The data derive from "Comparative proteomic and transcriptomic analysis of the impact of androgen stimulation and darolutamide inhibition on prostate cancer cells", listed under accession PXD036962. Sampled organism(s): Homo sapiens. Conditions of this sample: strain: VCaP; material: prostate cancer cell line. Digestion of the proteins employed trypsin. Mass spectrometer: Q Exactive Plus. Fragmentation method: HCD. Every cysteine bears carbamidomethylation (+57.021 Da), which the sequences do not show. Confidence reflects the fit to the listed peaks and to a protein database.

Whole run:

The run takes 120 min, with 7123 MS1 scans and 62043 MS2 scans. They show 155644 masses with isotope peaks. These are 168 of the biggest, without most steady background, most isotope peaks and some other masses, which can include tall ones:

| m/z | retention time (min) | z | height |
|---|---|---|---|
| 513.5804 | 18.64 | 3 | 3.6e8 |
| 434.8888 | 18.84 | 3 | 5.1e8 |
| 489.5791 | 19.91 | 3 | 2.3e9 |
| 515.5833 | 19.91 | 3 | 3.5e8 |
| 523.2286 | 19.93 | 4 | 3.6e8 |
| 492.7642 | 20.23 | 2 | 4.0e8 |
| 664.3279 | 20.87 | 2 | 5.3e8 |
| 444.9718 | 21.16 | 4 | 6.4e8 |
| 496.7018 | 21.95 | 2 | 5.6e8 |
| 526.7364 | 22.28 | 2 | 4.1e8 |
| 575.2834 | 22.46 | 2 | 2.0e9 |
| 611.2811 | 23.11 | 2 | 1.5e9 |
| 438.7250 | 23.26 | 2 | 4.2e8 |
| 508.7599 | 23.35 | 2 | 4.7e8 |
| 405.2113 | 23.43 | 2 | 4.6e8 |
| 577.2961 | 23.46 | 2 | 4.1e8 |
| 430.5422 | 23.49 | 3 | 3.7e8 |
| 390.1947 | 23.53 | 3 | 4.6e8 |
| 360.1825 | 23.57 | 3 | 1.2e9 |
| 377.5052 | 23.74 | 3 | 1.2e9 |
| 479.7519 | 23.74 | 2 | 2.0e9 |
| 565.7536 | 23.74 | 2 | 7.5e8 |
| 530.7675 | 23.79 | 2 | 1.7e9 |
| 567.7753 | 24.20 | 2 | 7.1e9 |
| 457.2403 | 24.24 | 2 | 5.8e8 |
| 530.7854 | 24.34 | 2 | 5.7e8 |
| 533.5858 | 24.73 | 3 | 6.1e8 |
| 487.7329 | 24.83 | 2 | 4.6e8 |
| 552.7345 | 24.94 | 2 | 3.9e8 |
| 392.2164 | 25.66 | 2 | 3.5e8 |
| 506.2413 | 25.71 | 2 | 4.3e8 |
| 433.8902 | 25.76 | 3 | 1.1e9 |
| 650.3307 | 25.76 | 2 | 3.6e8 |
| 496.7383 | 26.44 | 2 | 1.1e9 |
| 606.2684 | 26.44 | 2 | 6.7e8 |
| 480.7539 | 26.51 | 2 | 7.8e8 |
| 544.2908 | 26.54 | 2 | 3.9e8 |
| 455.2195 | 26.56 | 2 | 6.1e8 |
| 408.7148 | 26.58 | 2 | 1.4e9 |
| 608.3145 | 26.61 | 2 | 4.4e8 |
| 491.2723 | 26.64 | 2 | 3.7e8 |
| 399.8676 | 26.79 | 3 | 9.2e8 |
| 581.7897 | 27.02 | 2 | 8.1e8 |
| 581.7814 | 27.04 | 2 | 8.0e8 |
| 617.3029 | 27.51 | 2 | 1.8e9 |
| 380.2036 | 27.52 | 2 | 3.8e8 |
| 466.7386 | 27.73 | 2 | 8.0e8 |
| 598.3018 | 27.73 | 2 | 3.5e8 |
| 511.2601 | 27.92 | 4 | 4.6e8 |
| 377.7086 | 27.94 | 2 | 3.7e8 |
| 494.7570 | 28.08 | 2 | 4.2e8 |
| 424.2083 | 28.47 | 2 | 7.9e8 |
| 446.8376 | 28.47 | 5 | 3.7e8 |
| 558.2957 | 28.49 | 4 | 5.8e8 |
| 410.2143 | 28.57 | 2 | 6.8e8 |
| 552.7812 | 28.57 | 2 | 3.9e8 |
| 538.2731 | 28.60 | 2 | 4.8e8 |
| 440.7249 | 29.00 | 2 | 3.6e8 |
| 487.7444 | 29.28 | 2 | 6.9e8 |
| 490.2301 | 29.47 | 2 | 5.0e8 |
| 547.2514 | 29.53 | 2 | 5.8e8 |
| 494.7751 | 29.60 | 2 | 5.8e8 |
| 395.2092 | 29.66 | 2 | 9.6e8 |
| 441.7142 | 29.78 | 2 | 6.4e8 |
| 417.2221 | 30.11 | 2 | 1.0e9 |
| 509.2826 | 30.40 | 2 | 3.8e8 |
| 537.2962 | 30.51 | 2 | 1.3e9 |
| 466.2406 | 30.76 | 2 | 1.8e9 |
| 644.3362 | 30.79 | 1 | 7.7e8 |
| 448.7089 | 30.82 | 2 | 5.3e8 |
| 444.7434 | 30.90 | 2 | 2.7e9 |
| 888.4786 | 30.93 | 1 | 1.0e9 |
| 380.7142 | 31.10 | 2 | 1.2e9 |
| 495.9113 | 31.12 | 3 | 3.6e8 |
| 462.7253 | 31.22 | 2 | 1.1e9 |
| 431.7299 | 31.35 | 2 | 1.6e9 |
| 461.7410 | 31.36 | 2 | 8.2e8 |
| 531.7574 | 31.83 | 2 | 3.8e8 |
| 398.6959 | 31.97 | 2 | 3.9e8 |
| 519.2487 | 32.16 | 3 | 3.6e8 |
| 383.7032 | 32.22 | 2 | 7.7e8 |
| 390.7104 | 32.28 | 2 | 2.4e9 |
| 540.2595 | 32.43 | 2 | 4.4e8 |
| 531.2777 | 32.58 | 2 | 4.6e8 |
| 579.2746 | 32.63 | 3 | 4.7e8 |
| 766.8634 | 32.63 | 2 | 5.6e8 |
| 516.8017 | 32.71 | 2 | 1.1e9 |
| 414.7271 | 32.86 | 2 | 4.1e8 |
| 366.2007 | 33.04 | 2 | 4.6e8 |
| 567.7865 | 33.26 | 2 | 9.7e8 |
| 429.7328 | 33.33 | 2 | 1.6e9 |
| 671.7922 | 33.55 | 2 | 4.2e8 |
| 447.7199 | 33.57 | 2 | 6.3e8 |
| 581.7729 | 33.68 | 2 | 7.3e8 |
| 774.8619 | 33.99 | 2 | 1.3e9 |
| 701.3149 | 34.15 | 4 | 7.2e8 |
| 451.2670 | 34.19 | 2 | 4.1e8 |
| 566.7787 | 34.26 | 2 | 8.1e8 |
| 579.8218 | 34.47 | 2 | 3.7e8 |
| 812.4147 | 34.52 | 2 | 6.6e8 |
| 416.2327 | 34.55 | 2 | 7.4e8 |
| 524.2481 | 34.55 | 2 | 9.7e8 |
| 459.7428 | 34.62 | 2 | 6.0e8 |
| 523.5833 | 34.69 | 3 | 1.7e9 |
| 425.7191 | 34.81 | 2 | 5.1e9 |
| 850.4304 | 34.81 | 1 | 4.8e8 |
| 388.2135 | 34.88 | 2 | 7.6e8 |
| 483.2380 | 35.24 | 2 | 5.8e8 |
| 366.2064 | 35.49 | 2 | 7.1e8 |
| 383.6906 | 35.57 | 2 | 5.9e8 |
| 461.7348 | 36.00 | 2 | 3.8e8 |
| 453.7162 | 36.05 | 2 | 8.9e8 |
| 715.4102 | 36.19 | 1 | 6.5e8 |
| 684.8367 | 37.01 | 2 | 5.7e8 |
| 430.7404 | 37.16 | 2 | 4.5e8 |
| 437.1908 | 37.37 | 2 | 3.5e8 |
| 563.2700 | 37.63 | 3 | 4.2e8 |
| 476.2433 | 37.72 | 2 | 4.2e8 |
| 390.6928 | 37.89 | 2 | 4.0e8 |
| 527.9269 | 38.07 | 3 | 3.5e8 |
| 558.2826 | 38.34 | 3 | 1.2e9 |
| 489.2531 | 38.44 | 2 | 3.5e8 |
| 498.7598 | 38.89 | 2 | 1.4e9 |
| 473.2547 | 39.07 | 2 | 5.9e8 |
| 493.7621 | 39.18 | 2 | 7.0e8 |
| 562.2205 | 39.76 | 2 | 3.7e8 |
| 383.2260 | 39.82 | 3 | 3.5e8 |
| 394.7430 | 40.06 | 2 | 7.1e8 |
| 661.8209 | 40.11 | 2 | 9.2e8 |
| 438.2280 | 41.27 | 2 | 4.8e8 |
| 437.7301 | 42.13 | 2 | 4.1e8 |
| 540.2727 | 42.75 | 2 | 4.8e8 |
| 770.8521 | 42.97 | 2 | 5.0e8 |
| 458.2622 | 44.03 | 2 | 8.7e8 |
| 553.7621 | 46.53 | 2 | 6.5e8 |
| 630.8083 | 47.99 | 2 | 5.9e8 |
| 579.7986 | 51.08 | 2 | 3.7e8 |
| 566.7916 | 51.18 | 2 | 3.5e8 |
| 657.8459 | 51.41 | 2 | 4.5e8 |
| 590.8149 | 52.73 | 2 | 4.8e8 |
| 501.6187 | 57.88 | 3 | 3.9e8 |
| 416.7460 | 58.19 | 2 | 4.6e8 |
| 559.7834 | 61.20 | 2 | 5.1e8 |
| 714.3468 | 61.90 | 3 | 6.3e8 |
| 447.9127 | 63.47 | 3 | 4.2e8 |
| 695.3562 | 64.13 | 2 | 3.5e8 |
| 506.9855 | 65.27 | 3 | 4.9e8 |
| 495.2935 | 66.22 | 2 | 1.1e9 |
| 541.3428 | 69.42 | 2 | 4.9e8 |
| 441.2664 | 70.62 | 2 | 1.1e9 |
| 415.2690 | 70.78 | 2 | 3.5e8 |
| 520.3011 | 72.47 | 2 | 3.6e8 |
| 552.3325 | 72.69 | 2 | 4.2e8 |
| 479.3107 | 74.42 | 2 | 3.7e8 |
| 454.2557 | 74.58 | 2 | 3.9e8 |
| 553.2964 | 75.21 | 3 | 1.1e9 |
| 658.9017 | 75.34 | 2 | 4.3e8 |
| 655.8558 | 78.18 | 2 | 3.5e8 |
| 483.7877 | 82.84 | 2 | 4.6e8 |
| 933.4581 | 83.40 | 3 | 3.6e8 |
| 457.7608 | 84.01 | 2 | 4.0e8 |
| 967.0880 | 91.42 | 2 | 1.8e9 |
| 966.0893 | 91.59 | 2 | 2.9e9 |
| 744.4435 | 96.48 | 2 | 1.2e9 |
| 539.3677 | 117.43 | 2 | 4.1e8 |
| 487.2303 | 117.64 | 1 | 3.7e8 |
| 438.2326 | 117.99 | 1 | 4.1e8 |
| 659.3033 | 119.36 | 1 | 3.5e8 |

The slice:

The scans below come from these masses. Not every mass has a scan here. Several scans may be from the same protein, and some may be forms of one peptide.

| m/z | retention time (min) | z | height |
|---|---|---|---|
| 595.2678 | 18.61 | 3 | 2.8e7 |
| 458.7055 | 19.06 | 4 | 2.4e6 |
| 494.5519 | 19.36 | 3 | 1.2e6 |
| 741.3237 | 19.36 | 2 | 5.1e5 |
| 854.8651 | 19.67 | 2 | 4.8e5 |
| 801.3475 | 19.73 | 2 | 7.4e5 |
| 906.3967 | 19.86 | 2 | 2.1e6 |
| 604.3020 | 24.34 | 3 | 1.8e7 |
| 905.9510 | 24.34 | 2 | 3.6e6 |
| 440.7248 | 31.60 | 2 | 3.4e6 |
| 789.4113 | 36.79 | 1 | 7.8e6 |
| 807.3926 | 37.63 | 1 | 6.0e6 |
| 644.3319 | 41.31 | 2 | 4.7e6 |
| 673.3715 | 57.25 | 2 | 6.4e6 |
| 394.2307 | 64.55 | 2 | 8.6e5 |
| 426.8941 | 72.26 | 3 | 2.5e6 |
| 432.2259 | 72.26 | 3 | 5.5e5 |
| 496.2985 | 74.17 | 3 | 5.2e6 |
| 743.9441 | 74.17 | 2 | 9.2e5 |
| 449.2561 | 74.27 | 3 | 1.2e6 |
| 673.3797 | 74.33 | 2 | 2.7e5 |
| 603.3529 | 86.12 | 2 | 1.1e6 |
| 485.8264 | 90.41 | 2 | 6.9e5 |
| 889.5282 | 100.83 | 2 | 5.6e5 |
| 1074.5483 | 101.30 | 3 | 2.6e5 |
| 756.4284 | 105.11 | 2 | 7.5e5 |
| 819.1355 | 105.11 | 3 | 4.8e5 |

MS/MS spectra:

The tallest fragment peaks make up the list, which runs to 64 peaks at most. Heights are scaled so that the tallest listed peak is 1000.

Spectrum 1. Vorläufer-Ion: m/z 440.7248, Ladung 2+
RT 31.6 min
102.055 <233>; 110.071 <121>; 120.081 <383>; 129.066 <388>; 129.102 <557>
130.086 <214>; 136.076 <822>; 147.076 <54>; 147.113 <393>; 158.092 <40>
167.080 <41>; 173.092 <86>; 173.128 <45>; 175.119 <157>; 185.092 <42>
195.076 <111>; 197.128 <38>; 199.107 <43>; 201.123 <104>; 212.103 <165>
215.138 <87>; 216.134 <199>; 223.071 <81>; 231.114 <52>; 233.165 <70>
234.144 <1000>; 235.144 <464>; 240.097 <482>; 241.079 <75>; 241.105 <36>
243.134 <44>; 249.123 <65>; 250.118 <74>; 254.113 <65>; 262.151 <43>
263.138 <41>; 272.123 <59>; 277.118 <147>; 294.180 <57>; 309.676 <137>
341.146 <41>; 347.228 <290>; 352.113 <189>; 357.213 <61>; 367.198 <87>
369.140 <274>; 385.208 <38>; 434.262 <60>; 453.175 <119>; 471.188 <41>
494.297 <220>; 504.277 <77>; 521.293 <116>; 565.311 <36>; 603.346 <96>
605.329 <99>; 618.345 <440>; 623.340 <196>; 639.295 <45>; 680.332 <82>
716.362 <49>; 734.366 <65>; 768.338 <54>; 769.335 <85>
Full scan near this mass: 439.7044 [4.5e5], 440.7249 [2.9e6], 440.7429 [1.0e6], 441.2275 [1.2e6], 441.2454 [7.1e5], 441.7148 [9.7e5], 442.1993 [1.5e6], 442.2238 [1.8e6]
Assignment: EQEFISK
ID confidence: secure
Source protein: Ubiquitin carboxyl-terminal hydrolase 34 (USP34, Q70CQ2)
Interpreted peaks: 147.113 y1 | 234.144 y2 | 347.228 y3 | 494.297 y4 | 623.340 y5 | 129.102 y1-H2O | 130.086 y1-NH3 | 216.134 y2-H2O | 605.329 y5-H2O | 734.366 y6-NH3 | 367.198 y6-H2O++ | 240.097 b2-H2O | 241.079 b2-NH3 | 369.140 b3-H2O | 102.055 a1 | 173.128 internal-IS-CO | 201.123 internal-IS | 249.123 internal-EF-CO | 277.118 internal-EF | 120.081 F immonium

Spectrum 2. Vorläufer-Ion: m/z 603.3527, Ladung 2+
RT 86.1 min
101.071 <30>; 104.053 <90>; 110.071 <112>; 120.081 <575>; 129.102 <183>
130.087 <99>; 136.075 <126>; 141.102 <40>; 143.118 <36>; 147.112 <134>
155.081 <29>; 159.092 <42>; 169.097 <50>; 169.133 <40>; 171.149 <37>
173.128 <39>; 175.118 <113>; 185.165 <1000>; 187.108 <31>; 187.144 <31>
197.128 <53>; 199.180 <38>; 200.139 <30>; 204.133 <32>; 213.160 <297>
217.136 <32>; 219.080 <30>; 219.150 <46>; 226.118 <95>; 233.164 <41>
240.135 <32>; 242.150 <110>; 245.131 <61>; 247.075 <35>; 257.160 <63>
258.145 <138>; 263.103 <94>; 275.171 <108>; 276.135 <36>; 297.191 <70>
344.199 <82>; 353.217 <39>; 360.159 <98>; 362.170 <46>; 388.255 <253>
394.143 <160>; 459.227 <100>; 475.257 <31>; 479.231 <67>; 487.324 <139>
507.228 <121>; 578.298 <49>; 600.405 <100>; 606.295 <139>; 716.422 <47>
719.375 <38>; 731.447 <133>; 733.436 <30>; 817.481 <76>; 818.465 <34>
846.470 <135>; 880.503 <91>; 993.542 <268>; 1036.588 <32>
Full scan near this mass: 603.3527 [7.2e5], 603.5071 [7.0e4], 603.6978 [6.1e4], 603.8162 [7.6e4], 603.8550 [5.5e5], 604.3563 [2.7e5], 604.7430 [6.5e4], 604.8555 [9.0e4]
Assignment: LVFDMLVLQK
ID confidence: secure
Source protein: Exportin-4 (XPO4, Q9C0E2)
Interpreted peaks: 147.112 y1 | 275.171 y2 | 388.255 y3 | 487.324 y4 | 600.405 y5 | 731.447 y6 | 846.470 y7 | 993.542 y8 | 213.160 b2 | 475.257 b4 | 606.295 b5 | 719.375 b6 | 129.102 y1-H2O | 130.087 y1-NH3 | 257.160 y2-H2O | 258.145 y2-NH3 | 185.165 a2 | 578.298 a5 | 217.136 internal-ML-CO | 219.080 internal-DM-CO | 242.150 internal-LQ | 245.131 internal-ML | 247.075 internal-DM | 263.103 internal-FD | 344.199 internal-MLV | 360.159 internal-DML | 362.170 internal-VFD | 394.143 internal-FDM | 459.227 internal-DMLV | 507.228 internal-FDML | 101.071 Q immonium | 104.053 M immonium | 120.081 F immonium

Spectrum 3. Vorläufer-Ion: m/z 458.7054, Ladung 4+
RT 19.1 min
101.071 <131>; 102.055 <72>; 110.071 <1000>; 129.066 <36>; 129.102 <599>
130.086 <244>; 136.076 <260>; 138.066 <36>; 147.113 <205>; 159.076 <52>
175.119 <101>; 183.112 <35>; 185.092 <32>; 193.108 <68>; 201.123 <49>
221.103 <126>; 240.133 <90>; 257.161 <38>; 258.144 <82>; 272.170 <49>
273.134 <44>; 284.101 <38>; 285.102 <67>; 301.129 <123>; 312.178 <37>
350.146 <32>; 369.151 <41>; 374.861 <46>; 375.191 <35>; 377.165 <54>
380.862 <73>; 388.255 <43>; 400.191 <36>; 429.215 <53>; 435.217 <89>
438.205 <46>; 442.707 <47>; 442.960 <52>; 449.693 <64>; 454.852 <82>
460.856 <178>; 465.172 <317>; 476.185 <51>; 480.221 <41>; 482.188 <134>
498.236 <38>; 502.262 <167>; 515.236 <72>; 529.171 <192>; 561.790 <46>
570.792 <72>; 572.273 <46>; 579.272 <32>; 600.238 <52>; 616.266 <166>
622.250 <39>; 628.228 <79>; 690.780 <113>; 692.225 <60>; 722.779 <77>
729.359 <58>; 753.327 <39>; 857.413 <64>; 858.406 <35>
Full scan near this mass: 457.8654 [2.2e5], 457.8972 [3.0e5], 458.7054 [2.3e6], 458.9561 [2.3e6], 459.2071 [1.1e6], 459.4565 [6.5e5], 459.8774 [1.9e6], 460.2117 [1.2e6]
Assignment: HM(ox)EDYHTDRQDIQK
ID confidence: probable
Source protein: Rho guanine nucleotide exchange factor 7 (ARHGEF7, Q14155)
Interpreted peaks: 147.113 y1 | 388.255 y3 | 502.262 y8++ | 570.792 y9++ | 380.862 y9+++ | 435.217 y10+++ | 285.102 b2 | 529.171 b4 | 722.779 b11++ | 482.188 b11+++ | 129.102 y1-H2O | 130.086 y1-NH3 | 257.161 y2-H2O | 258.144 y2-NH3 | 561.790 y9-H2O++ | 221.103 b2-CH4SO | 350.146 b3-CH4SO | 465.172 b4-CH4SO | 442.707 parent-CH4SO++++ | 273.134 internal-YH-CO | 301.129 internal-YH | 400.191 internal-DRQ | 101.071 Q immonium | 102.055 E immonium | 110.071 H immonium | 136.076 Y immonium | 442.960 parent-CH4SO++++ iso1

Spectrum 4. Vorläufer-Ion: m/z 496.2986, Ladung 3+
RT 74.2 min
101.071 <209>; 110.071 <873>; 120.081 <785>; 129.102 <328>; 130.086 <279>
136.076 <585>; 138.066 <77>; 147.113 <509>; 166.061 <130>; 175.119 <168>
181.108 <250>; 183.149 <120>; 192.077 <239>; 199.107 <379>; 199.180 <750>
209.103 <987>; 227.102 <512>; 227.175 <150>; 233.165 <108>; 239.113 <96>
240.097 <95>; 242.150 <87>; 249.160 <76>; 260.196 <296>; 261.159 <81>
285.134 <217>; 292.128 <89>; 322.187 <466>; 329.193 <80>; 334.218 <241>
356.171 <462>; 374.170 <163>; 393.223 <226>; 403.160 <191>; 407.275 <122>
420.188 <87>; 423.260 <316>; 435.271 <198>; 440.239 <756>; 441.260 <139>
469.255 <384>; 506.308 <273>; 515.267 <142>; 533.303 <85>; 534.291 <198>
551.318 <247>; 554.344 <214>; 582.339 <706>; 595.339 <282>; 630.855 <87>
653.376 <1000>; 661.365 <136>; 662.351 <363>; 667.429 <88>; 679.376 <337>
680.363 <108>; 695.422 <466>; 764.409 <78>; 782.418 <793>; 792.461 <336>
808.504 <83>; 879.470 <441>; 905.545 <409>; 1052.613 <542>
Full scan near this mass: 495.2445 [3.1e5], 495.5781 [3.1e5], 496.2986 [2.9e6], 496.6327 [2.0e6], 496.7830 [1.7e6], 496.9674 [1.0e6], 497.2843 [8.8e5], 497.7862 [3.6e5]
Assignment: IIAHFLIQQYLK
ID confidence: secure
Source protein: ATP-dependent DNA helicase Q1 (RECQL, P46063)
Interpreted peaks: 147.113 y1 | 260.196 y2 | 423.260 y3 | 551.318 y4 | 679.376 y5 | 792.461 y6 | 905.545 y7 | 1052.613 y8 | 595.339 y9++ | 630.855 y10++ | 227.175 b2 | 435.271 b4 | 582.339 b5 | 695.422 b6 | 808.504 b7 | 129.102 y1-H2O | 130.086 y1-NH3 | 534.291 y4-NH3 | 662.351 y5-NH3 | 199.180 a2 | 407.275 a4 | 554.344 a5 | 667.429 a6 | 181.108 internal-AH-CO | 209.103 internal-AH | 233.165 internal-FL-CO | 242.150 internal-IQ | 261.159 internal-FL | 285.134 internal-HF | 292.128 internal-QY | 322.187 internal-IAH | 356.171 internal-AHF | 420.188 internal-QQY | 469.255 internal-IAHF | 101.071 Q immonium | 110.071 H immonium | 120.081 F immonium | 136.076 Y immonium

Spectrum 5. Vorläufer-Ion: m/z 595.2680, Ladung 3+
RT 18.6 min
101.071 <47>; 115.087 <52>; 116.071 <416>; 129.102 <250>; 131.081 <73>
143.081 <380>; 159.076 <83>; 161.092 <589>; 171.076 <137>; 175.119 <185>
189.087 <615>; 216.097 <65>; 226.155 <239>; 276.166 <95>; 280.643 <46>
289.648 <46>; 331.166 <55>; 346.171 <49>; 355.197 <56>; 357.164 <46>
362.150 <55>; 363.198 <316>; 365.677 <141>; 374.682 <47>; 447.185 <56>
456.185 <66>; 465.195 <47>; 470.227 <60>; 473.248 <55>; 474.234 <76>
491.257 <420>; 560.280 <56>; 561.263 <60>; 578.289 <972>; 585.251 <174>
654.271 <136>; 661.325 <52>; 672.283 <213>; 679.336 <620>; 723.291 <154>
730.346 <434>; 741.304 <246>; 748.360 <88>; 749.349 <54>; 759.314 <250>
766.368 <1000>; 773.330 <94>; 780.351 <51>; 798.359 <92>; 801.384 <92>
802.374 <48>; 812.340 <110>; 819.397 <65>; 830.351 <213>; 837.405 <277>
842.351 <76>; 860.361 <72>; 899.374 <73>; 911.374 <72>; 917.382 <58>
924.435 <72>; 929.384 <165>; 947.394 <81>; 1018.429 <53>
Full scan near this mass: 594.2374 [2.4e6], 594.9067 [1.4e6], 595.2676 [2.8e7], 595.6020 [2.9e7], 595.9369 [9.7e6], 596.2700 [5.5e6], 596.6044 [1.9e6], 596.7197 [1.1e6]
Assignment: STPKEDDSSASTSQSTR
ID confidence: secure
Source protein: Eukaryotic translation initiation factor 4B (EIF4B, P23588)
Interpreted peaks: 175.119 y1 | 276.166 y2 | 363.198 y3 | 491.257 y4 | 578.289 y5 | 289.648 y5++ | 679.336 y6 | 766.368 y7 | 837.405 y8 | 924.435 y9 | 798.359 y15++ | 189.087 b2 | 773.330 b7 | 860.361 b8 | 947.394 b9 | 1018.429 b10 | 346.171 y3-NH3 | 473.248 y4-H2O | 474.234 y4-NH3 | 560.280 y5-H2O | 561.263 y5-NH3 | 280.643 y5-H2O++ | 661.325 y6-H2O | 331.166 y6-H2O++ | 748.360 y7-H2O | 374.682 y7-H2O++ | 819.397 y8-H2O | 171.076 b2-H2O | 842.351 b8-H2O | 929.384 b9-H2O | 465.195 b9-H2O++ | 161.092 a2 | 131.081 internal-SA-CO | 159.076 internal-SA | 216.097 internal-SQ | 226.155 internal-PK | 355.197 internal-PKE | 470.227 internal-PKED | 585.251 internal-PKEDD | 672.283 internal-PKEDDS | 101.071 Q immonium

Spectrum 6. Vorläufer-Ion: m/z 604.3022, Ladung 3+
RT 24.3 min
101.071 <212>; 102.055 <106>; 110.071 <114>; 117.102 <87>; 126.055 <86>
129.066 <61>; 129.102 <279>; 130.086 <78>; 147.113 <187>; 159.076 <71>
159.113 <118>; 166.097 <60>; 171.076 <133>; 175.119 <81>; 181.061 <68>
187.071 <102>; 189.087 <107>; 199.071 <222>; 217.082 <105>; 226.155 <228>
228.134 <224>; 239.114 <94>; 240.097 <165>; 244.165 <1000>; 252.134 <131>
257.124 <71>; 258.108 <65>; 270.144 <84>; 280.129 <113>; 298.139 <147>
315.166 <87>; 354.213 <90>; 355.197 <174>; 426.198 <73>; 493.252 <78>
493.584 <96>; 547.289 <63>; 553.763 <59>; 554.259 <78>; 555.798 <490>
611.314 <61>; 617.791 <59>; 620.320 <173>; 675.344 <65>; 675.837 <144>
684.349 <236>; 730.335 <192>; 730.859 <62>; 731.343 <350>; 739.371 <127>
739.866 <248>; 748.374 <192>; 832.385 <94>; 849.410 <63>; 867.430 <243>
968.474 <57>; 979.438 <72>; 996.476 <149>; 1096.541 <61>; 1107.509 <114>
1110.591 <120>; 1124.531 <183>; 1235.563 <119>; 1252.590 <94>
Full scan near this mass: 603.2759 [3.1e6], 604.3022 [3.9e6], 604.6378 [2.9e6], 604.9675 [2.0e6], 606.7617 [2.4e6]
Assignment: ESVQQEPEREQVQPK
ID confidence: secure
Source protein: Ubiquitin-conjugating enzyme E2 E2 (UBE2E2, Q96LR5)
Interpreted peaks: 147.113 y1 | 244.165 y2 | 1110.591 y9 | 555.798 y9++ | 620.320 y10++ | 684.349 y11++ | 748.374 y12++ | 217.082 b2 | 129.102 y1-H2O | 130.086 y1-NH3 | 226.155 y2-H2O | 354.213 y3-H2O | 355.197 y3-NH3 | 547.289 y9-NH3++ | 611.314 y10-H2O++ | 675.344 y11-H2O++ | 675.837 y11-NH3++ | 739.371 y12-H2O++ | 739.866 y12-NH3++ | 199.071 b2-H2O | 298.139 b3-H2O | 426.198 b4-H2O | 554.259 b5-H2O | 102.055 a1 | 189.087 a2 | 228.134 internal-VQ | 240.097 internal-QE-H2O | 257.124 internal-QQ | 258.108 internal-QE | 315.166 internal-SVQ | 101.071 Q immonium

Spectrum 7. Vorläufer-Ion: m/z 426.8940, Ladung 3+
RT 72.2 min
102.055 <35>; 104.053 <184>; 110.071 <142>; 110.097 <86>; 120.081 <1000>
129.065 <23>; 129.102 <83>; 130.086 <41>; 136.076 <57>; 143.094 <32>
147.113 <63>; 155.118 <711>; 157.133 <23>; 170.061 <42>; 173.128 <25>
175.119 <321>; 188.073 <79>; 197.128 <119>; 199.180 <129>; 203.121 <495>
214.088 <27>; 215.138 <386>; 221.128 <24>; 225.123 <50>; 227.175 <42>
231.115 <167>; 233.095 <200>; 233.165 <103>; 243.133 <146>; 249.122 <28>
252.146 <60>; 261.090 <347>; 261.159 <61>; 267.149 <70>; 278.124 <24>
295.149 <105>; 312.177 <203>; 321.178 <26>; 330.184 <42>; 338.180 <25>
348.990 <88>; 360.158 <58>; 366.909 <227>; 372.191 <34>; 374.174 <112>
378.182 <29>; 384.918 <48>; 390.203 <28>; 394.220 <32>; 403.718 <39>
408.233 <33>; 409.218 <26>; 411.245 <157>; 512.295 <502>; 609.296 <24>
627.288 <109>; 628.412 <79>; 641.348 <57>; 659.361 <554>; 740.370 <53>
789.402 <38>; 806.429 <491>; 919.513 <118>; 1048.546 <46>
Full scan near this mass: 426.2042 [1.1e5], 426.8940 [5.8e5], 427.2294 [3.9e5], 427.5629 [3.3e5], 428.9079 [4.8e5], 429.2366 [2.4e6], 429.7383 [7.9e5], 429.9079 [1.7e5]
Assignment: VMELFFTVHR
ID confidence: secure
Source protein: Exportin-4 (XPO4, Q9C0E2)
Interpreted peaks: 175.119 y1 | 312.177 y2 | 411.245 y3 | 512.295 y4 | 659.361 y5 | 330.184 y5++ | 806.429 y6 | 403.718 y6++ | 919.513 y7 | 1048.546 y8 | 231.115 b2 | 360.158 b3 | 295.149 y2-NH3 | 394.220 y3-NH3 | 641.348 y5-H2O | 321.178 y5-H2O++ | 789.402 y6-NH3 | 203.121 a2 | 215.138 internal-EL-CO | 221.128 internal-FT-CO | 225.123 internal-EL-H2O | 233.095 internal-ME-CO | 233.165 internal-LF-CO | 243.133 internal-EL | 249.122 internal-FT | 261.090 internal-ME | 261.159 internal-LF | 338.180 internal-TVH | 372.191 internal-ELF-H2O | 374.174 internal-MEL | 390.203 internal-ELF | 102.055 E immonium | 104.053 M immonium | 110.071 H immonium | 120.081 F immonium

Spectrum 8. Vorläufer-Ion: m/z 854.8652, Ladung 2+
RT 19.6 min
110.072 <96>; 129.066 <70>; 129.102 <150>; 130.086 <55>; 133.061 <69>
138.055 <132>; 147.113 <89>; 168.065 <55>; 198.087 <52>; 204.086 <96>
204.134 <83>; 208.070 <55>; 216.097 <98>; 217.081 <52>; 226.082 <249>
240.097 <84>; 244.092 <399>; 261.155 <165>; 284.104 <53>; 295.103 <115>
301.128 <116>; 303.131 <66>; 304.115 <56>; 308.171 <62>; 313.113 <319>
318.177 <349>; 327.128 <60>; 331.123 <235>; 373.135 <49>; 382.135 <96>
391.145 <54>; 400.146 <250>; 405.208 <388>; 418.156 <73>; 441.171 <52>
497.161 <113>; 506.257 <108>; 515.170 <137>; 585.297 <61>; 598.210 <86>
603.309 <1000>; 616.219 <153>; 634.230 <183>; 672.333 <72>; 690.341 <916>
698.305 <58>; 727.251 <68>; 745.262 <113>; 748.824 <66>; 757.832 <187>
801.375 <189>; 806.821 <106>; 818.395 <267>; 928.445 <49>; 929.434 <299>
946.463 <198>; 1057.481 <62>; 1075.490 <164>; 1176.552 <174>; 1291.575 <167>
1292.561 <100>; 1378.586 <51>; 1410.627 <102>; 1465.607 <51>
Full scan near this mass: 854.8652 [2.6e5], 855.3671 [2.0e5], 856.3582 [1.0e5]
Assignment: (fo)-SQSSDTEQQSPTSGGGK
ID confidence: probable
Source protein: Eukaryotic translation initiation factor 4B (EIF4B, P23588)
Interpreted peaks: 147.113 y1 | 204.134 y2 | 261.155 y3 | 318.177 y4 | 405.208 y5 | 506.257 y6 | 603.309 y7 | 690.341 y8 | 818.395 y9 | 946.463 y10 | 1075.490 y11 | 1176.552 y12 | 1291.575 y13 | 244.092 b2 | 331.123 b3 | 418.156 b4 | 634.230 b6 | 129.102 y1-H2O | 130.086 y1-NH3 | 585.297 y7-H2O | 672.333 y8-H2O | 801.375 y9-NH3 | 928.445 y10-H2O | 929.434 y10-NH3 | 1057.481 y11-H2O | 226.082 b2-H2O | 313.113 b3-H2O | 400.146 b4-H2O | 515.170 b5-H2O | 616.219 b6-H2O | 745.262 b7-H2O | 216.097 a2 | 303.131 a3 | 217.081 internal-DT | 304.115 internal-SDT | 391.145 internal-SSDT

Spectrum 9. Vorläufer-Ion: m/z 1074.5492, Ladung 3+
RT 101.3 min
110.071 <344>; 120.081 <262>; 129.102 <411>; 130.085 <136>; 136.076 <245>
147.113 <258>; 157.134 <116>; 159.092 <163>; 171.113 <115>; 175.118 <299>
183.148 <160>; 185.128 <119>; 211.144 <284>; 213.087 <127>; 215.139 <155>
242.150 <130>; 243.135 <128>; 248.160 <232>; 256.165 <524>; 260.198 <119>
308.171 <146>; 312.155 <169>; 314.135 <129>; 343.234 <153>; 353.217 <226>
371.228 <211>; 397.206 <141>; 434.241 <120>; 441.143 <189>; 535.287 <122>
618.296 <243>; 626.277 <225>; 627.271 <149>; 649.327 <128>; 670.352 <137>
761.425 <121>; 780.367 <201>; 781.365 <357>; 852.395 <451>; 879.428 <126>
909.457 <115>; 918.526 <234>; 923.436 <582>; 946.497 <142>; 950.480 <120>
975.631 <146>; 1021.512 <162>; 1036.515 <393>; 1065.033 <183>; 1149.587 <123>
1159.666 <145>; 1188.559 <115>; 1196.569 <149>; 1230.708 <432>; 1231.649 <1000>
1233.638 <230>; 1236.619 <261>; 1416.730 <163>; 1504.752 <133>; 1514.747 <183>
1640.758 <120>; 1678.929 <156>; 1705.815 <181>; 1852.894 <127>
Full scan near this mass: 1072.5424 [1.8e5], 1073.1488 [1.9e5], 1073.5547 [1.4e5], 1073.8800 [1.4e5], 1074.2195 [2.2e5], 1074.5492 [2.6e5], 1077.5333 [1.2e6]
Assignment: AALAGGTTM(ox)ILDHVFPDTGVSLLAAYEQWR with an M+2 precursor
ID confidence: probable
Source protein: Dihydropyrimidinase-related protein 4 (DPYSL4, O14531)
Interpreted peaks: 175.118 y1 | 618.296 y4 | 781.365 y5 | 852.395 y6 | 923.436 y7 | 1036.515 y8 | 1149.587 y9 | 1236.619 y10 | 1705.815 y15 | 1852.894 y16 | 256.165 b3 | 1514.747 b15 | 242.150 internal-LAG | 314.135 internal-PDT | 110.071 H immonium | 120.081 F immonium | 136.076 Y immonium | 159.092 W immonium

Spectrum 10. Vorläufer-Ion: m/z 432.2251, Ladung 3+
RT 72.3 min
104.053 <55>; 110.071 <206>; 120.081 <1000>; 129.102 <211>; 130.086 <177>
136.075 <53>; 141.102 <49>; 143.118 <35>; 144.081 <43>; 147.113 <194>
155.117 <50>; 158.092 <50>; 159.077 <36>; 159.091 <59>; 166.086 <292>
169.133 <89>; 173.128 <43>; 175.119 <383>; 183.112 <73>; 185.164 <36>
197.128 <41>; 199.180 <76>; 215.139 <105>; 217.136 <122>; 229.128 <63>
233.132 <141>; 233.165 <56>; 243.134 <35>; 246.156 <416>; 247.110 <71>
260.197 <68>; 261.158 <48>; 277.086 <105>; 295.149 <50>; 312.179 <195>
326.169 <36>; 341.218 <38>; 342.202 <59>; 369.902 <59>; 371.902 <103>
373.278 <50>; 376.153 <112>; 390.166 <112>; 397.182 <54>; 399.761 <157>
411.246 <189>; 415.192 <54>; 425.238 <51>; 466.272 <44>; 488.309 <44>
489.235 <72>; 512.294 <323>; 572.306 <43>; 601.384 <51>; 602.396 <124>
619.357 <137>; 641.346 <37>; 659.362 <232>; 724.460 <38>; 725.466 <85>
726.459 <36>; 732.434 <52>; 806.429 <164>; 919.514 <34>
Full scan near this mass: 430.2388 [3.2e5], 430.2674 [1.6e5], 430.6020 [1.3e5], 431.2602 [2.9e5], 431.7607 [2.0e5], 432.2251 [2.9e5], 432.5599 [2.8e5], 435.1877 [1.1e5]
Against scan 7, the neutral mass is about 15.99 Da heavier. The peaks in common include that scan's y1, y2, y3, y4, y5, y6 and y7. Moved by the same mass: scan 7's b2 to 247.110, b3 to 376.153.
Assignment: VM(ox)ELFFTVHR
ID confidence: secure
Source protein: Exportin-4 (XPO4, Q9C0E2)
Interpreted peaks: 175.119 y1 | 312.179 y2 | 411.246 y3 | 512.294 y4 | 659.362 y5 | 806.429 y6 | 919.514 y7 | 247.110 b2 | 376.153 b3 | 489.235 b4 | 158.092 y1-NH3 | 295.149 y2-NH3 | 641.346 y5-H2O | 183.112 b2-CH4SO | 425.238 b4-CH4SO | 572.306 b5-CH4SO | 215.139 internal-EL-CO | 233.165 internal-LF-CO | 243.134 internal-EL | 261.158 internal-LF | 277.086 internal-M(ox)E | 390.166 internal-M(ox)EL | 104.053 M immonium | 110.071 H immonium | 120.081 F immonium

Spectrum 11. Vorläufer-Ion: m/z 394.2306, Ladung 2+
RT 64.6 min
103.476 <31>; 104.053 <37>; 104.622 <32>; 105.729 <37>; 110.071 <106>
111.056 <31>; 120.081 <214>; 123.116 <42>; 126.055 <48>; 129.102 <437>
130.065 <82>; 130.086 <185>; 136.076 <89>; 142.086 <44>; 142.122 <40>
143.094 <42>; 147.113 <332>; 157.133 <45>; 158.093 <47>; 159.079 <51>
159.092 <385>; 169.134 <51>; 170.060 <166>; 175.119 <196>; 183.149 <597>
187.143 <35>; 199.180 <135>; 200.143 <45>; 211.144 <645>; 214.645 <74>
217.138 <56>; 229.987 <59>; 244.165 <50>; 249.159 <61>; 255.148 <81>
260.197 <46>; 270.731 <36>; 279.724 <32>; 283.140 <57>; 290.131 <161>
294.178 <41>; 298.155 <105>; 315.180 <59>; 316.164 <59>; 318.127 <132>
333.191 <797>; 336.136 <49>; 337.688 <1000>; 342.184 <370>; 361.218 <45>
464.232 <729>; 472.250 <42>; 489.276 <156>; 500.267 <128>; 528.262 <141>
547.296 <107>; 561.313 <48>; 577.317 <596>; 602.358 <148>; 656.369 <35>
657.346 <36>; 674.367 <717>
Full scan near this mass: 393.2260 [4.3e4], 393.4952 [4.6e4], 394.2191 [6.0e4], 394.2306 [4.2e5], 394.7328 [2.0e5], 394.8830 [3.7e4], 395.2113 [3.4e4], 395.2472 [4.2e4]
Assignment: LPTSELK
ID confidence: favoured
Other contenders: LPTELSK (outside chance)
More than one peptide fits the precursor and some of the fragments.
Source protein: Fibrous sheath-interacting protein 2 (FSIP2, Q5CZC0), if the peptide is right
Interpreted peaks for the leading candidate: 147.113 y1 | 260.197 y2 | 577.317 y5 | 674.367 y6 | 337.688 y6++ | 211.144 b2 | 528.262 b5 | 129.102 y1-H2O | 130.086 y1-NH3 | 656.369 y6-H2O | 657.346 y6-NH3 | 294.178 b3-H2O | 183.149 a2 | 500.267 a5 | 318.127 internal-TSE

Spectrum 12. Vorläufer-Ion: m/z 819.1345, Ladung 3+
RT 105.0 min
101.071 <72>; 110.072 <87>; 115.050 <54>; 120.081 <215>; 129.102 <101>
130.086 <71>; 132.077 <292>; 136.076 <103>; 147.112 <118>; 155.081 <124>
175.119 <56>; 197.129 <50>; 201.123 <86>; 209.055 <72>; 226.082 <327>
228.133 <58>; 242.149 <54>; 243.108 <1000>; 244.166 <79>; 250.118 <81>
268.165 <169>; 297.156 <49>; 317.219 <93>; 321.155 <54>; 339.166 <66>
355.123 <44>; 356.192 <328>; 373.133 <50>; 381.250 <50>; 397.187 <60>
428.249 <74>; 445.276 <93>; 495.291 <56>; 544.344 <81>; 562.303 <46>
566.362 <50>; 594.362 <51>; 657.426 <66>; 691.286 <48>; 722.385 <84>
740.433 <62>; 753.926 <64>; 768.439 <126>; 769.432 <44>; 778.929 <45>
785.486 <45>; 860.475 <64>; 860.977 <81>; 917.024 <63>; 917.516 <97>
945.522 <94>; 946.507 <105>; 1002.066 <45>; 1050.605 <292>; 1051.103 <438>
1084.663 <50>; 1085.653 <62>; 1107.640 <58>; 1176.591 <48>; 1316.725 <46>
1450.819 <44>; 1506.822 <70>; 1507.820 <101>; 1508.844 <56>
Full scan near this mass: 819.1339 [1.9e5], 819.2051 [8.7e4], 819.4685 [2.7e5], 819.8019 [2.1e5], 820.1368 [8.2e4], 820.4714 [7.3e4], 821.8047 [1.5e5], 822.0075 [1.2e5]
Assignment: NQLPGILGGVGPMHSLVQLVQGLK
ID confidence: secure
Source protein: Autophagy-related protein 2 homolog B (ATG2B, Q96BY7)
Interpreted peaks: 147.112 y1 | 317.219 y3 | 445.276 y4 | 544.344 y5 | 657.426 y6 | 785.486 y7 | 1084.663 y10 | 753.926 y14++ | 860.475 y17++ | 917.024 y18++ | 1002.066 y20++ | 1050.605 y21++ | 243.108 b2 | 356.192 b3 | 129.102 y1-H2O | 130.086 y1-NH3 | 428.249 y4-NH3 | 226.082 b2-NH3 | 339.166 b3-NH3 | 115.050 internal-GG | 155.081 internal-PG | 201.123 internal-SL | 228.133 internal-VQ | 242.149 internal-QL | 268.165 internal-LPG | 381.250 internal-LPGI | 495.291 internal-PGILGG | 101.071 Q immonium | 110.072 H immonium | 860.977 y17++ iso1 | 1051.103 y21++ iso1

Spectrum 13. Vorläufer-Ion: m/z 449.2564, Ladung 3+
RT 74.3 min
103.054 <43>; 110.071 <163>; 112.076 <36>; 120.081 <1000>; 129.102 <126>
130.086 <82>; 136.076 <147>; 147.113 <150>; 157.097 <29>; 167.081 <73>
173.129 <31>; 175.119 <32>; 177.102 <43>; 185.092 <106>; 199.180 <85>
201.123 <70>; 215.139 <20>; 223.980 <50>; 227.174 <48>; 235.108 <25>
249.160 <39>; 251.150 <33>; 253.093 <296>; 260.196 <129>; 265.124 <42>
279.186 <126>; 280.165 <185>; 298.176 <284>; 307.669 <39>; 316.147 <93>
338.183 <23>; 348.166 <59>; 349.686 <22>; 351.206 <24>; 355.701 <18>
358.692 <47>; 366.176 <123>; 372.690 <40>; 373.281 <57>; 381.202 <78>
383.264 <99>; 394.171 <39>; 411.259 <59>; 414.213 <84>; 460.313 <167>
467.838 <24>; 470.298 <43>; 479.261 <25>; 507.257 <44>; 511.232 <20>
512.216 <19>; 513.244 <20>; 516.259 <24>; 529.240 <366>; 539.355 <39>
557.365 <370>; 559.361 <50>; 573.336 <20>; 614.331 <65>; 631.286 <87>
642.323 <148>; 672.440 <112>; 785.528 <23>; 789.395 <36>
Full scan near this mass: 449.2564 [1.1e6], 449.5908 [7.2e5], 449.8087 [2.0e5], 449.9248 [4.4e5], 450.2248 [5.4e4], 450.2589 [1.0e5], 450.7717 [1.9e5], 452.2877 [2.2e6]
Assignment: YIHDLFPSLIK
ID confidence: secure
Source protein: Ubiquitin carboxyl-terminal hydrolase 34 (USP34, Q70CQ2)
Interpreted peaks: 147.113 y1 | 260.196 y2 | 373.281 y3 | 460.313 y4 | 557.365 y5 | 279.186 y5++ | 414.213 b3 | 529.240 b4 | 265.124 b4++ | 642.323 b5 | 789.395 b6 | 129.102 y1-H2O | 130.086 y1-NH3 | 539.355 y5-H2O | 511.232 b4-H2O | 249.160 a2 | 614.331 a5 | 157.097 internal-PS-CO | 167.081 internal-PS-H2O | 173.129 internal-SL-CO | 185.092 internal-PS | 199.180 internal-LI-CO | 201.123 internal-SL | 227.174 internal-LI | 251.150 internal-IH | 253.093 internal-HD | 280.165 internal-PSL-H2O | 298.176 internal-PSL | 366.176 internal-IHD | 411.259 internal-PSLI | 479.261 internal-IHDL | 513.244 internal-HDLF | 110.071 H immonium | 120.081 F immonium | 136.076 Y immonium

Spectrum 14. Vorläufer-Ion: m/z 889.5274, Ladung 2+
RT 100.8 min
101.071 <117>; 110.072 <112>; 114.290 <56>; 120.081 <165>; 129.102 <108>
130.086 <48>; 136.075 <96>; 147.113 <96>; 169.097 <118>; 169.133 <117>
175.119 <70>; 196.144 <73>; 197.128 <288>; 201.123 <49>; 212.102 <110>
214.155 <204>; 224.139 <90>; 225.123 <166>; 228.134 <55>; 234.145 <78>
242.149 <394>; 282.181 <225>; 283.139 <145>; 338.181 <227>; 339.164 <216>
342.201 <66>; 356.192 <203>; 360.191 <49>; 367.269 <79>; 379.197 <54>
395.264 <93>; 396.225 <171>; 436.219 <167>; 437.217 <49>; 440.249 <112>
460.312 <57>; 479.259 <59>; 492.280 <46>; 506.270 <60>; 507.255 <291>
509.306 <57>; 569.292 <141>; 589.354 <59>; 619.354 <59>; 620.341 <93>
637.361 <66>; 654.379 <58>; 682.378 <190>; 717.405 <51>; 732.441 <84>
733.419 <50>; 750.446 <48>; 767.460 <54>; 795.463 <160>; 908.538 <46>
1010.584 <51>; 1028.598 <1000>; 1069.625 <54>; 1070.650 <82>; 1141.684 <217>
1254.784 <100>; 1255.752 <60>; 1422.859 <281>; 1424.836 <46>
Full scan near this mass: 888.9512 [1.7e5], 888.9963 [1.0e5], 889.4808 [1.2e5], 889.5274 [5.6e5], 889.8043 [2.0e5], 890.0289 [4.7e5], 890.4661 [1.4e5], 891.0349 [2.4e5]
Assignment: QLNPALIPTLQELLSK
ID confidence: secure
Source protein: Ubiquitin carboxyl-terminal hydrolase 34 (USP34, Q70CQ2)
Interpreted peaks: 147.113 y1 | 234.145 y2 | 460.312 y4 | 589.354 y5 | 717.405 y6 | 1028.598 y9 | 1141.684 y10 | 1422.859 y13 | 242.149 b2 | 356.192 b3 | 637.361 b6 | 750.446 b7 | 129.102 y1-H2O | 130.086 y1-NH3 | 1010.584 y9-H2O | 224.139 b2-H2O | 225.123 b2-NH3 | 338.181 b3-H2O | 339.164 b3-NH3 | 436.219 b4-NH3 | 506.270 b5-H2O | 507.255 b5-NH3 | 619.354 b6-H2O | 620.341 b6-NH3 | 732.441 b7-H2O | 733.419 b7-NH3 | 101.071 a1 | 214.155 a2 | 169.097 internal-PA | 201.123 internal-LS | 212.102 internal-NP | 228.134 internal-LN | 282.181 internal-PAL | 283.139 internal-NPA | 395.264 internal-PALI | 396.225 internal-LNPA | 440.249 internal-PTLQ | 569.292 internal-PTLQE | 682.378 internal-PTLQEL

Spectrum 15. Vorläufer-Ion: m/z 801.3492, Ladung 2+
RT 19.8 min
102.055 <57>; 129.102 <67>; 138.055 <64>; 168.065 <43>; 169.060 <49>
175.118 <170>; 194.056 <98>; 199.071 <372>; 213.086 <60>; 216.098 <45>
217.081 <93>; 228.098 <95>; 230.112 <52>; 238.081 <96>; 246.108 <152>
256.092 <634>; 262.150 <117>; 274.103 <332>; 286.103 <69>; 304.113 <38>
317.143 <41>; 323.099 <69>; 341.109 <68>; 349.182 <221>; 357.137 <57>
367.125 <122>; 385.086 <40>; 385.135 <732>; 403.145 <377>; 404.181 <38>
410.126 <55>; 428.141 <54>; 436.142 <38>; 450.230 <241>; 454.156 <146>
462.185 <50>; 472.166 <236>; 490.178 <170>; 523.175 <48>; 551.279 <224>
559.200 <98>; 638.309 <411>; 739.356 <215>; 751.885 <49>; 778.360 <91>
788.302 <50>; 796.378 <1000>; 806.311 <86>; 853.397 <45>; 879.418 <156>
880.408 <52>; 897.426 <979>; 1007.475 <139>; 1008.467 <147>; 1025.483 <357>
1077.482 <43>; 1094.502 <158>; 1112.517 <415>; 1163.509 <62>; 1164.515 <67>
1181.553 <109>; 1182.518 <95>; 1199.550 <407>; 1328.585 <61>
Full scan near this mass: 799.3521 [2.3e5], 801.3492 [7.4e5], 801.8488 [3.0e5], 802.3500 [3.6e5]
Assignment: (fo)-TGSESSQTGTSTTSSR
ID confidence: probable
Source protein: Eukaryotic translation initiation factor 4B (EIF4B, P23588)
Interpreted peaks: 175.118 y1 | 262.150 y2 | 349.182 y3 | 450.230 y4 | 551.279 y5 | 638.309 y6 | 739.356 y7 | 796.378 y8 | 897.426 y9 | 1025.483 y10 | 1112.517 y11 | 1199.550 y12 | 1328.585 y13 | 274.103 b3 | 403.145 b4 | 490.178 b5 | 806.311 b8 | 879.418 y9-H2O | 1007.475 y10-H2O | 1094.502 y11-H2O | 1182.518 y12-NH3 | 169.060 b2-H2O | 256.092 b3-H2O | 385.135 b4-H2O | 472.166 b5-H2O | 559.200 b6-H2O | 788.302 b8-H2O | 102.055 a1 | 246.108 a3 | 462.185 a5 | 199.071 internal-SE-H2O | 216.098 internal-SQ | 217.081 internal-SE | 230.112 internal-QT | 286.103 internal-SES-H2O | 304.113 internal-SES | 317.143 internal-SQT

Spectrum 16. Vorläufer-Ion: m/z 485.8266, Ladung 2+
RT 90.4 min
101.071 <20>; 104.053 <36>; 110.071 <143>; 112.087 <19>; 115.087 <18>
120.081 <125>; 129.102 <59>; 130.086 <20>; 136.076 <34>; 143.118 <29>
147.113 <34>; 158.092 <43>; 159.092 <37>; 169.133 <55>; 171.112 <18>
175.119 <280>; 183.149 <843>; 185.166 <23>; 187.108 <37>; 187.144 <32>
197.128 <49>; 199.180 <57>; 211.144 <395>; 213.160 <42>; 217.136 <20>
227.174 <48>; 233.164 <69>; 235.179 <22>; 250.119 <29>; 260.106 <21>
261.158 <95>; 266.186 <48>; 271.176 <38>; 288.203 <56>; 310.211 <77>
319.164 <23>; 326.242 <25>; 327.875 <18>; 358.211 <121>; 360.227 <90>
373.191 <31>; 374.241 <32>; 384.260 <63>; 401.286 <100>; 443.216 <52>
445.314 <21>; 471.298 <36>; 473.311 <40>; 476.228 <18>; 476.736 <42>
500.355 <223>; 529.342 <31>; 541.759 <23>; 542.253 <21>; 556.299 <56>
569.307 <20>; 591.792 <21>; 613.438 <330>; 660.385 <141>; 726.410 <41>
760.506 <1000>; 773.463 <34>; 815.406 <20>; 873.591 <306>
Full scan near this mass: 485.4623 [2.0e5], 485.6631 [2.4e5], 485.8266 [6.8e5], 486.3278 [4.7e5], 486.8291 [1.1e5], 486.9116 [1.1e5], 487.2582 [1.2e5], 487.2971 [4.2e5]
Assignment: PLFLVLIR
ID confidence: secure
Source protein: Phosphorylase b kinase regulatory subunit beta (PHKB, Q93100)
Interpreted peaks: 175.119 y1 | 288.203 y2 | 401.286 y3 | 500.355 y4 | 613.438 y5 | 760.506 y6 | 873.591 y7 | 211.144 b2 | 358.211 b3 | 471.298 b4 | 158.092 y1-NH3 | 271.176 y2-NH3 | 384.260 y3-NH3 | 183.149 a2 | 185.166 internal-LV-CO | 199.180 internal-LI-CO | 213.160 internal-LV | 227.174 internal-LI | 233.164 internal-LF-CO | 261.158 internal-LF | 326.242 internal-LVL | 360.227 internal-FLV | 374.241 internal-LFL | 473.311 internal-LFLV | 112.087 R-NH3 immonium | 120.081 F immonium

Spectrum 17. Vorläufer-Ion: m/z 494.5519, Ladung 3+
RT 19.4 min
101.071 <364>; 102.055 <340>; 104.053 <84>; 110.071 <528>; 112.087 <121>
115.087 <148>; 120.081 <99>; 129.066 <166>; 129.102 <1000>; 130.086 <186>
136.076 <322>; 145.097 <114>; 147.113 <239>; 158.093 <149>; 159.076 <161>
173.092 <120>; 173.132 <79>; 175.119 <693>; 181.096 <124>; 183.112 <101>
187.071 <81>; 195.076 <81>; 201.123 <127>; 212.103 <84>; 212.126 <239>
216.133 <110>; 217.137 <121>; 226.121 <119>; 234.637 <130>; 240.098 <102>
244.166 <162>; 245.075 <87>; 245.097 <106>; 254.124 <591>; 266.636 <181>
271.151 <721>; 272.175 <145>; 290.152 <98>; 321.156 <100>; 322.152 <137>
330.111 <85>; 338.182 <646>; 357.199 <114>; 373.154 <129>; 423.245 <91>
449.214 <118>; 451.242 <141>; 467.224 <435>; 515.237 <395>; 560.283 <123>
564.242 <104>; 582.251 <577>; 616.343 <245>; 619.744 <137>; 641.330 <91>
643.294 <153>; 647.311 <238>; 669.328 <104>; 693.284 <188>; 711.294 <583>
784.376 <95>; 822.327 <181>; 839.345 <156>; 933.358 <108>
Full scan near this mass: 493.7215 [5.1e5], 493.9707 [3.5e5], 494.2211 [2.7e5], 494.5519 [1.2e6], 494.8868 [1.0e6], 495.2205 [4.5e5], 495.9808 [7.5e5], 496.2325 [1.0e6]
Assignment: NRPM(ox)QQEDEYR
ID confidence: secure
Source protein: Autophagy-related protein 2 homolog B (ATG2B, Q96BY7)
Interpreted peaks: 175.119 y1 | 338.182 y2 | 467.224 y3 | 582.251 y4 | 711.294 y5 | 839.345 y6 | 271.151 b2 | 515.237 b4 | 643.294 b5 | 322.152 b5++ | 158.093 y1-NH3 | 321.156 y2-NH3 | 449.214 y3-H2O | 564.242 y4-H2O | 693.284 y5-H2O | 822.327 y6-NH3 | 254.124 b2-NH3 | 451.242 b4-CH4SO | 245.075 internal-ED | 245.097 internal-PM(ox) | 373.154 internal-PM(ox)Q | 101.071 Q immonium | 102.055 E immonium | 104.053 M immonium | 112.087 R-NH3 immonium | 136.076 Y immonium

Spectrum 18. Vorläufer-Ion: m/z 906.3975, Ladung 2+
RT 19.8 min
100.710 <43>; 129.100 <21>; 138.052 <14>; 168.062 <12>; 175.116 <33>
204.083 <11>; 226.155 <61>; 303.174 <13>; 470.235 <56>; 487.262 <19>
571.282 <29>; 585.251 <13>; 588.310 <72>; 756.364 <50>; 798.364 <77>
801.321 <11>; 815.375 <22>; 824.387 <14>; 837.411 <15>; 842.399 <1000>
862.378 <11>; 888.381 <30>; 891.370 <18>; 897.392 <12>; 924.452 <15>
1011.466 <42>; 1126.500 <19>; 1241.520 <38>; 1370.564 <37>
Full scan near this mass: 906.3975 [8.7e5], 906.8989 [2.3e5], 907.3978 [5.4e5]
Against scan 5, the neutral mass is about 28.00 Da heavier. Recurring here: that scan's y1, y8, y9 and y15++. Shifted by that mass: that scan's b7 to 801.321.
Assignment: (fo)-STPKEDDSSASTSQSTR
ID confidence: favoured
Source protein: Eukaryotic translation initiation factor 4B (EIF4B, P23588), if the peptide is right
Interpreted peaks: 175.116 y1 | 837.411 y8 | 924.452 y9 | 1011.466 y10 | 1126.500 y11 | 1241.520 y12 | 1370.564 y13 | 798.364 y15++ | 571.282 b5 | 801.321 b7 | 897.392 parent-H2O++

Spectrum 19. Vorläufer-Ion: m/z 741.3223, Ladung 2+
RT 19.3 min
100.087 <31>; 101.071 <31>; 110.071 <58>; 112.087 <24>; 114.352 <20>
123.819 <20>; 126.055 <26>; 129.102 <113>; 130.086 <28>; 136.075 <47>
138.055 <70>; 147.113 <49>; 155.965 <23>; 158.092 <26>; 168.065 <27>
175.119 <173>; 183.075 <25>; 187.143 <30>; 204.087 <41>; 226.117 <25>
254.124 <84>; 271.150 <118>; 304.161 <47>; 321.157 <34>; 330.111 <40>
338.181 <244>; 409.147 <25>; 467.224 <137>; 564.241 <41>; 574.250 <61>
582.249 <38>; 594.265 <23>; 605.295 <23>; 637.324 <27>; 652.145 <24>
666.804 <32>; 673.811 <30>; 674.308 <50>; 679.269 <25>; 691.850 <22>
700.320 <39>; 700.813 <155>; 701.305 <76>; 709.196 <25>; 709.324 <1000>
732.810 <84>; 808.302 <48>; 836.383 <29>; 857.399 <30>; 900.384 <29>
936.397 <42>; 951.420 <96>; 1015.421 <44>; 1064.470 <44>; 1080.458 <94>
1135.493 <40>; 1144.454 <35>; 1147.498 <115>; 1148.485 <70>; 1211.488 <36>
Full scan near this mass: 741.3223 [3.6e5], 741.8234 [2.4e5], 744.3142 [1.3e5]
The same neutral mass as scan 17, in a different charge state and at about the same time. Recurring here: scan 17's b2, y1, y2, y3 and y4.
Assignment: NRPM(ox)QQEDEYR
ID confidence: probable
Source protein: Autophagy-related protein 2 homolog B (ATG2B, Q96BY7)
Interpreted peaks: 175.119 y1 | 338.181 y2 | 467.224 y3 | 582.249 y4 | 1211.488 y9 | 271.150 b2 | 900.384 b7 | 1015.421 b8 | 1144.454 b9 | 158.092 y1-NH3 | 321.157 y2-NH3 | 564.241 y4-H2O | 1147.498 y9-CH4SO | 254.124 b2-NH3 | 951.420 b8-CH4SO | 709.324 parent-CH4SO++ | 732.810 parent-NH3++ | 101.071 Q immonium | 112.087 R-NH3 immonium | 136.075 Y immonium

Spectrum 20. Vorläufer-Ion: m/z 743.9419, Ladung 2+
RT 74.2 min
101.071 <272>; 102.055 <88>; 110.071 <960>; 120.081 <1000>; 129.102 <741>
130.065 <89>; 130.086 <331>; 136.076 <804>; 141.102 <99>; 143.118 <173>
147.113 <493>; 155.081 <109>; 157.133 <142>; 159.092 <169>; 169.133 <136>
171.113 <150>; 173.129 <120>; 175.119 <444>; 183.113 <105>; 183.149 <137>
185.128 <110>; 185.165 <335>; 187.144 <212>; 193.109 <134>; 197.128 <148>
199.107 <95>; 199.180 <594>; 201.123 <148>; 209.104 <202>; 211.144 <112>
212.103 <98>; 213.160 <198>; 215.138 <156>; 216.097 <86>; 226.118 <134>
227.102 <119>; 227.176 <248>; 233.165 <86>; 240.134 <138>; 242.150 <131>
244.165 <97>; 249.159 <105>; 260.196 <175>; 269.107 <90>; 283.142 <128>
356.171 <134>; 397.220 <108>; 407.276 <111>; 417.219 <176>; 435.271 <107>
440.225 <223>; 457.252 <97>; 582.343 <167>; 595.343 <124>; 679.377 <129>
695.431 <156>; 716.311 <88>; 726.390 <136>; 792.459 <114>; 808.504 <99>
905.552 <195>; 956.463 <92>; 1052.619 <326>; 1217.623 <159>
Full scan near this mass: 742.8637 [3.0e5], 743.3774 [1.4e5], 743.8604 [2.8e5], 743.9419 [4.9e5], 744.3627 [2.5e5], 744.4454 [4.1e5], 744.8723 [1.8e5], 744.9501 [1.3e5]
Same neutral mass as scan 4, at another charge and at about the same time. Recurring here: scan 4's b7, y1, y2, y5, y6, y7, y8 and y9++.
Assignment: IIAHFLIQQYLK
ID confidence: secure
Source protein: ATP-dependent DNA helicase Q1 (RECQL, P46063)
Interpreted peaks: 147.113 y1 | 260.196 y2 | 679.377 y5 | 792.459 y6 | 905.552 y7 | 1052.619 y8 | 595.343 y9++ | 227.176 b2 | 435.271 b4 | 582.343 b5 | 695.431 b6 | 808.504 b7 | 129.102 y1-H2O | 130.086 y1-NH3 | 199.180 a2 | 407.276 a4 | 157.133 internal-IA-CO | 185.128 internal-IA | 209.104 internal-AH | 242.150 internal-IQ | 356.171 internal-AHF | 101.071 Q immonium | 110.071 H immonium | 120.081 F immonium | 136.076 Y immonium

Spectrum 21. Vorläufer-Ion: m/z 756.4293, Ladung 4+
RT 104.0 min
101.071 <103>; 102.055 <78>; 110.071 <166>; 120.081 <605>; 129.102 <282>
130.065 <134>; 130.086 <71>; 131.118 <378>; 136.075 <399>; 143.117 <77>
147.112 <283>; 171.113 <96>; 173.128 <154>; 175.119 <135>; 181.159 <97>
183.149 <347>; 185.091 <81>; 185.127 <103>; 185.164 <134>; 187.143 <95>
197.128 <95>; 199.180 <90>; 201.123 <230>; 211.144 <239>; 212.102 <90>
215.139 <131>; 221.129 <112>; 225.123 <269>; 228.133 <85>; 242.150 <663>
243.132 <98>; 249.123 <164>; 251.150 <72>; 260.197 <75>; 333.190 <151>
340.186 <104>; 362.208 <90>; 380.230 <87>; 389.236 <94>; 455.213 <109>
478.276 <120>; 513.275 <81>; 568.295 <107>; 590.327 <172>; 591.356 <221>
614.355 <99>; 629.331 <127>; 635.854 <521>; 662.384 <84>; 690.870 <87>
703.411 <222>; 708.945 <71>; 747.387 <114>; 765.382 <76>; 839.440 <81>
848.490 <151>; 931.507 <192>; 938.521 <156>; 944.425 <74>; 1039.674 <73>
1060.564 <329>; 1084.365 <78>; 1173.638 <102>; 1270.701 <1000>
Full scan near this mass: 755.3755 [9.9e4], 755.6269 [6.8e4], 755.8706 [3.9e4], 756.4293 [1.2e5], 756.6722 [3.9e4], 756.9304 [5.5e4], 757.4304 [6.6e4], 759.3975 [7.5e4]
Assignment: HLLNLVSALEPSVHTEQTLYLASMLIK with an M+2 precursor
ID confidence: favoured
Source protein: Ubiquitin carboxyl-terminal hydrolase 34 (USP34, Q70CQ2), if the peptide is right
Interpreted peaks: 147.112 y1 | 260.197 y2 | 187.143 y3++ | 662.384 y6 | 938.521 y8 | 251.150 b2 | 478.276 b4 | 591.356 b5 | 389.236 b7++ | 848.490 b8 | 129.102 y1-H2O | 130.086 y1-NH3 | 747.387 y13-NH3++ | 380.230 b7-H2O++ | 101.071 Q immonium | 102.055 E immonium | 110.071 H immonium | 136.075 Y immonium

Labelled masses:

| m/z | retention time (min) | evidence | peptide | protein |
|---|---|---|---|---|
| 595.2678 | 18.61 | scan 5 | STPKEDDSSASTSQSTR | EIF4B |
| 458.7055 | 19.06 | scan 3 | HM(ox)EDYHTDRQDIQK | ARHGEF7 |
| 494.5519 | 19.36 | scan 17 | NRPM(ox)QQEDEYR | ATG2B |
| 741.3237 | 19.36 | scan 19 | NRPM(ox)QQEDEYR | ATG2B |
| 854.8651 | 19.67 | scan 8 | (fo)-SQSSDTEQQSPTSGGGK | EIF4B |
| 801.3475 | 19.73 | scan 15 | (fo)-TGSESSQTGTSTTSSR | EIF4B |
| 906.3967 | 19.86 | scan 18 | (fo)-STPKEDDSSASTSQSTR (uncertain) | EIF4B, if the peptide is right |
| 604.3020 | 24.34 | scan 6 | ESVQQEPEREQVQPK | UBE2E2 |
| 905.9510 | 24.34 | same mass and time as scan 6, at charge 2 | ESVQQEPEREQVQPK | UBE2E2 |
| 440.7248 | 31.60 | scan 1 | EQEFISK | USP34 |
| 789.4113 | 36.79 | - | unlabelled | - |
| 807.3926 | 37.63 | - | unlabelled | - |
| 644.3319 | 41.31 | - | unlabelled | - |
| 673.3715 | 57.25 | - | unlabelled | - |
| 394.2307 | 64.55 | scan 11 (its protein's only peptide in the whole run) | LPTSELK (uncertain) | FSIP2, if the peptide is right (rests on one peptide) |
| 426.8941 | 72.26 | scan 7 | VMELFFTVHR | XPO4 |
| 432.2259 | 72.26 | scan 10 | VM(ox)ELFFTVHR | XPO4 |
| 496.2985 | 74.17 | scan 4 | IIAHFLIQQYLK | RECQL |
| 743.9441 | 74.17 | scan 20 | IIAHFLIQQYLK | RECQL |
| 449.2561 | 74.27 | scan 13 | YIHDLFPSLIK | USP34 |
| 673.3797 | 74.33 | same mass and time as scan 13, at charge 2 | YIHDLFPSLIK | USP34 |
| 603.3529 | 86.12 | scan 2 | LVFDMLVLQK | XPO4 |
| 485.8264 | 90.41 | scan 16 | PLFLVLIR | PHKB |
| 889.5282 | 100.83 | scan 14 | QLNPALIPTLQELLSK | USP34 |
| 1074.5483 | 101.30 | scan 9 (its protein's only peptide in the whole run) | AALAGGTTM(ox)ILDHVFPDTGVSLLAAYEQWR with an M+2 precursor | DPYSL4 (rests on one peptide) |
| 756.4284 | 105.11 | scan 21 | HLLNLVSALEPSVHTEQTLYLASMLIK with an M+2 precursor (uncertain) | USP34, if the peptide is right |
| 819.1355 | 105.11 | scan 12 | NQLPGILGGVGPMHSLVQLVQGLK | ATG2B |

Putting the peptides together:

- Scans 1, 13 and 14: 3 peptides of Ubiquitin carboxyl-terminal hydrolase 34 (USP34, Q70CQ2). These scans cover residues 424-434, 1135-1141 and 3307-3322 of its 3546 residues. Scan 21 may belong here too.
- Scans 2, 7 and 10: 2 peptides of Exportin-4 (XPO4, Q9C0E2). These scans cover residues 274-283 and 1056-1065 of its 1151 residues.
- Scans 5, 8 and 15: 3 peptides of Eukaryotic translation initiation factor 4B (EIF4B, P23588). These scans cover residues 340-356, 420-435 and 495-511 of its 611 residues. Scan 18 may belong here too.
- Scans 12, 17 and 19: 2 peptides of Autophagy-related protein 2 homolog B (ATG2B, Q96BY7). These scans cover residues 355-365 and 1882-1905 of its 2078 residues.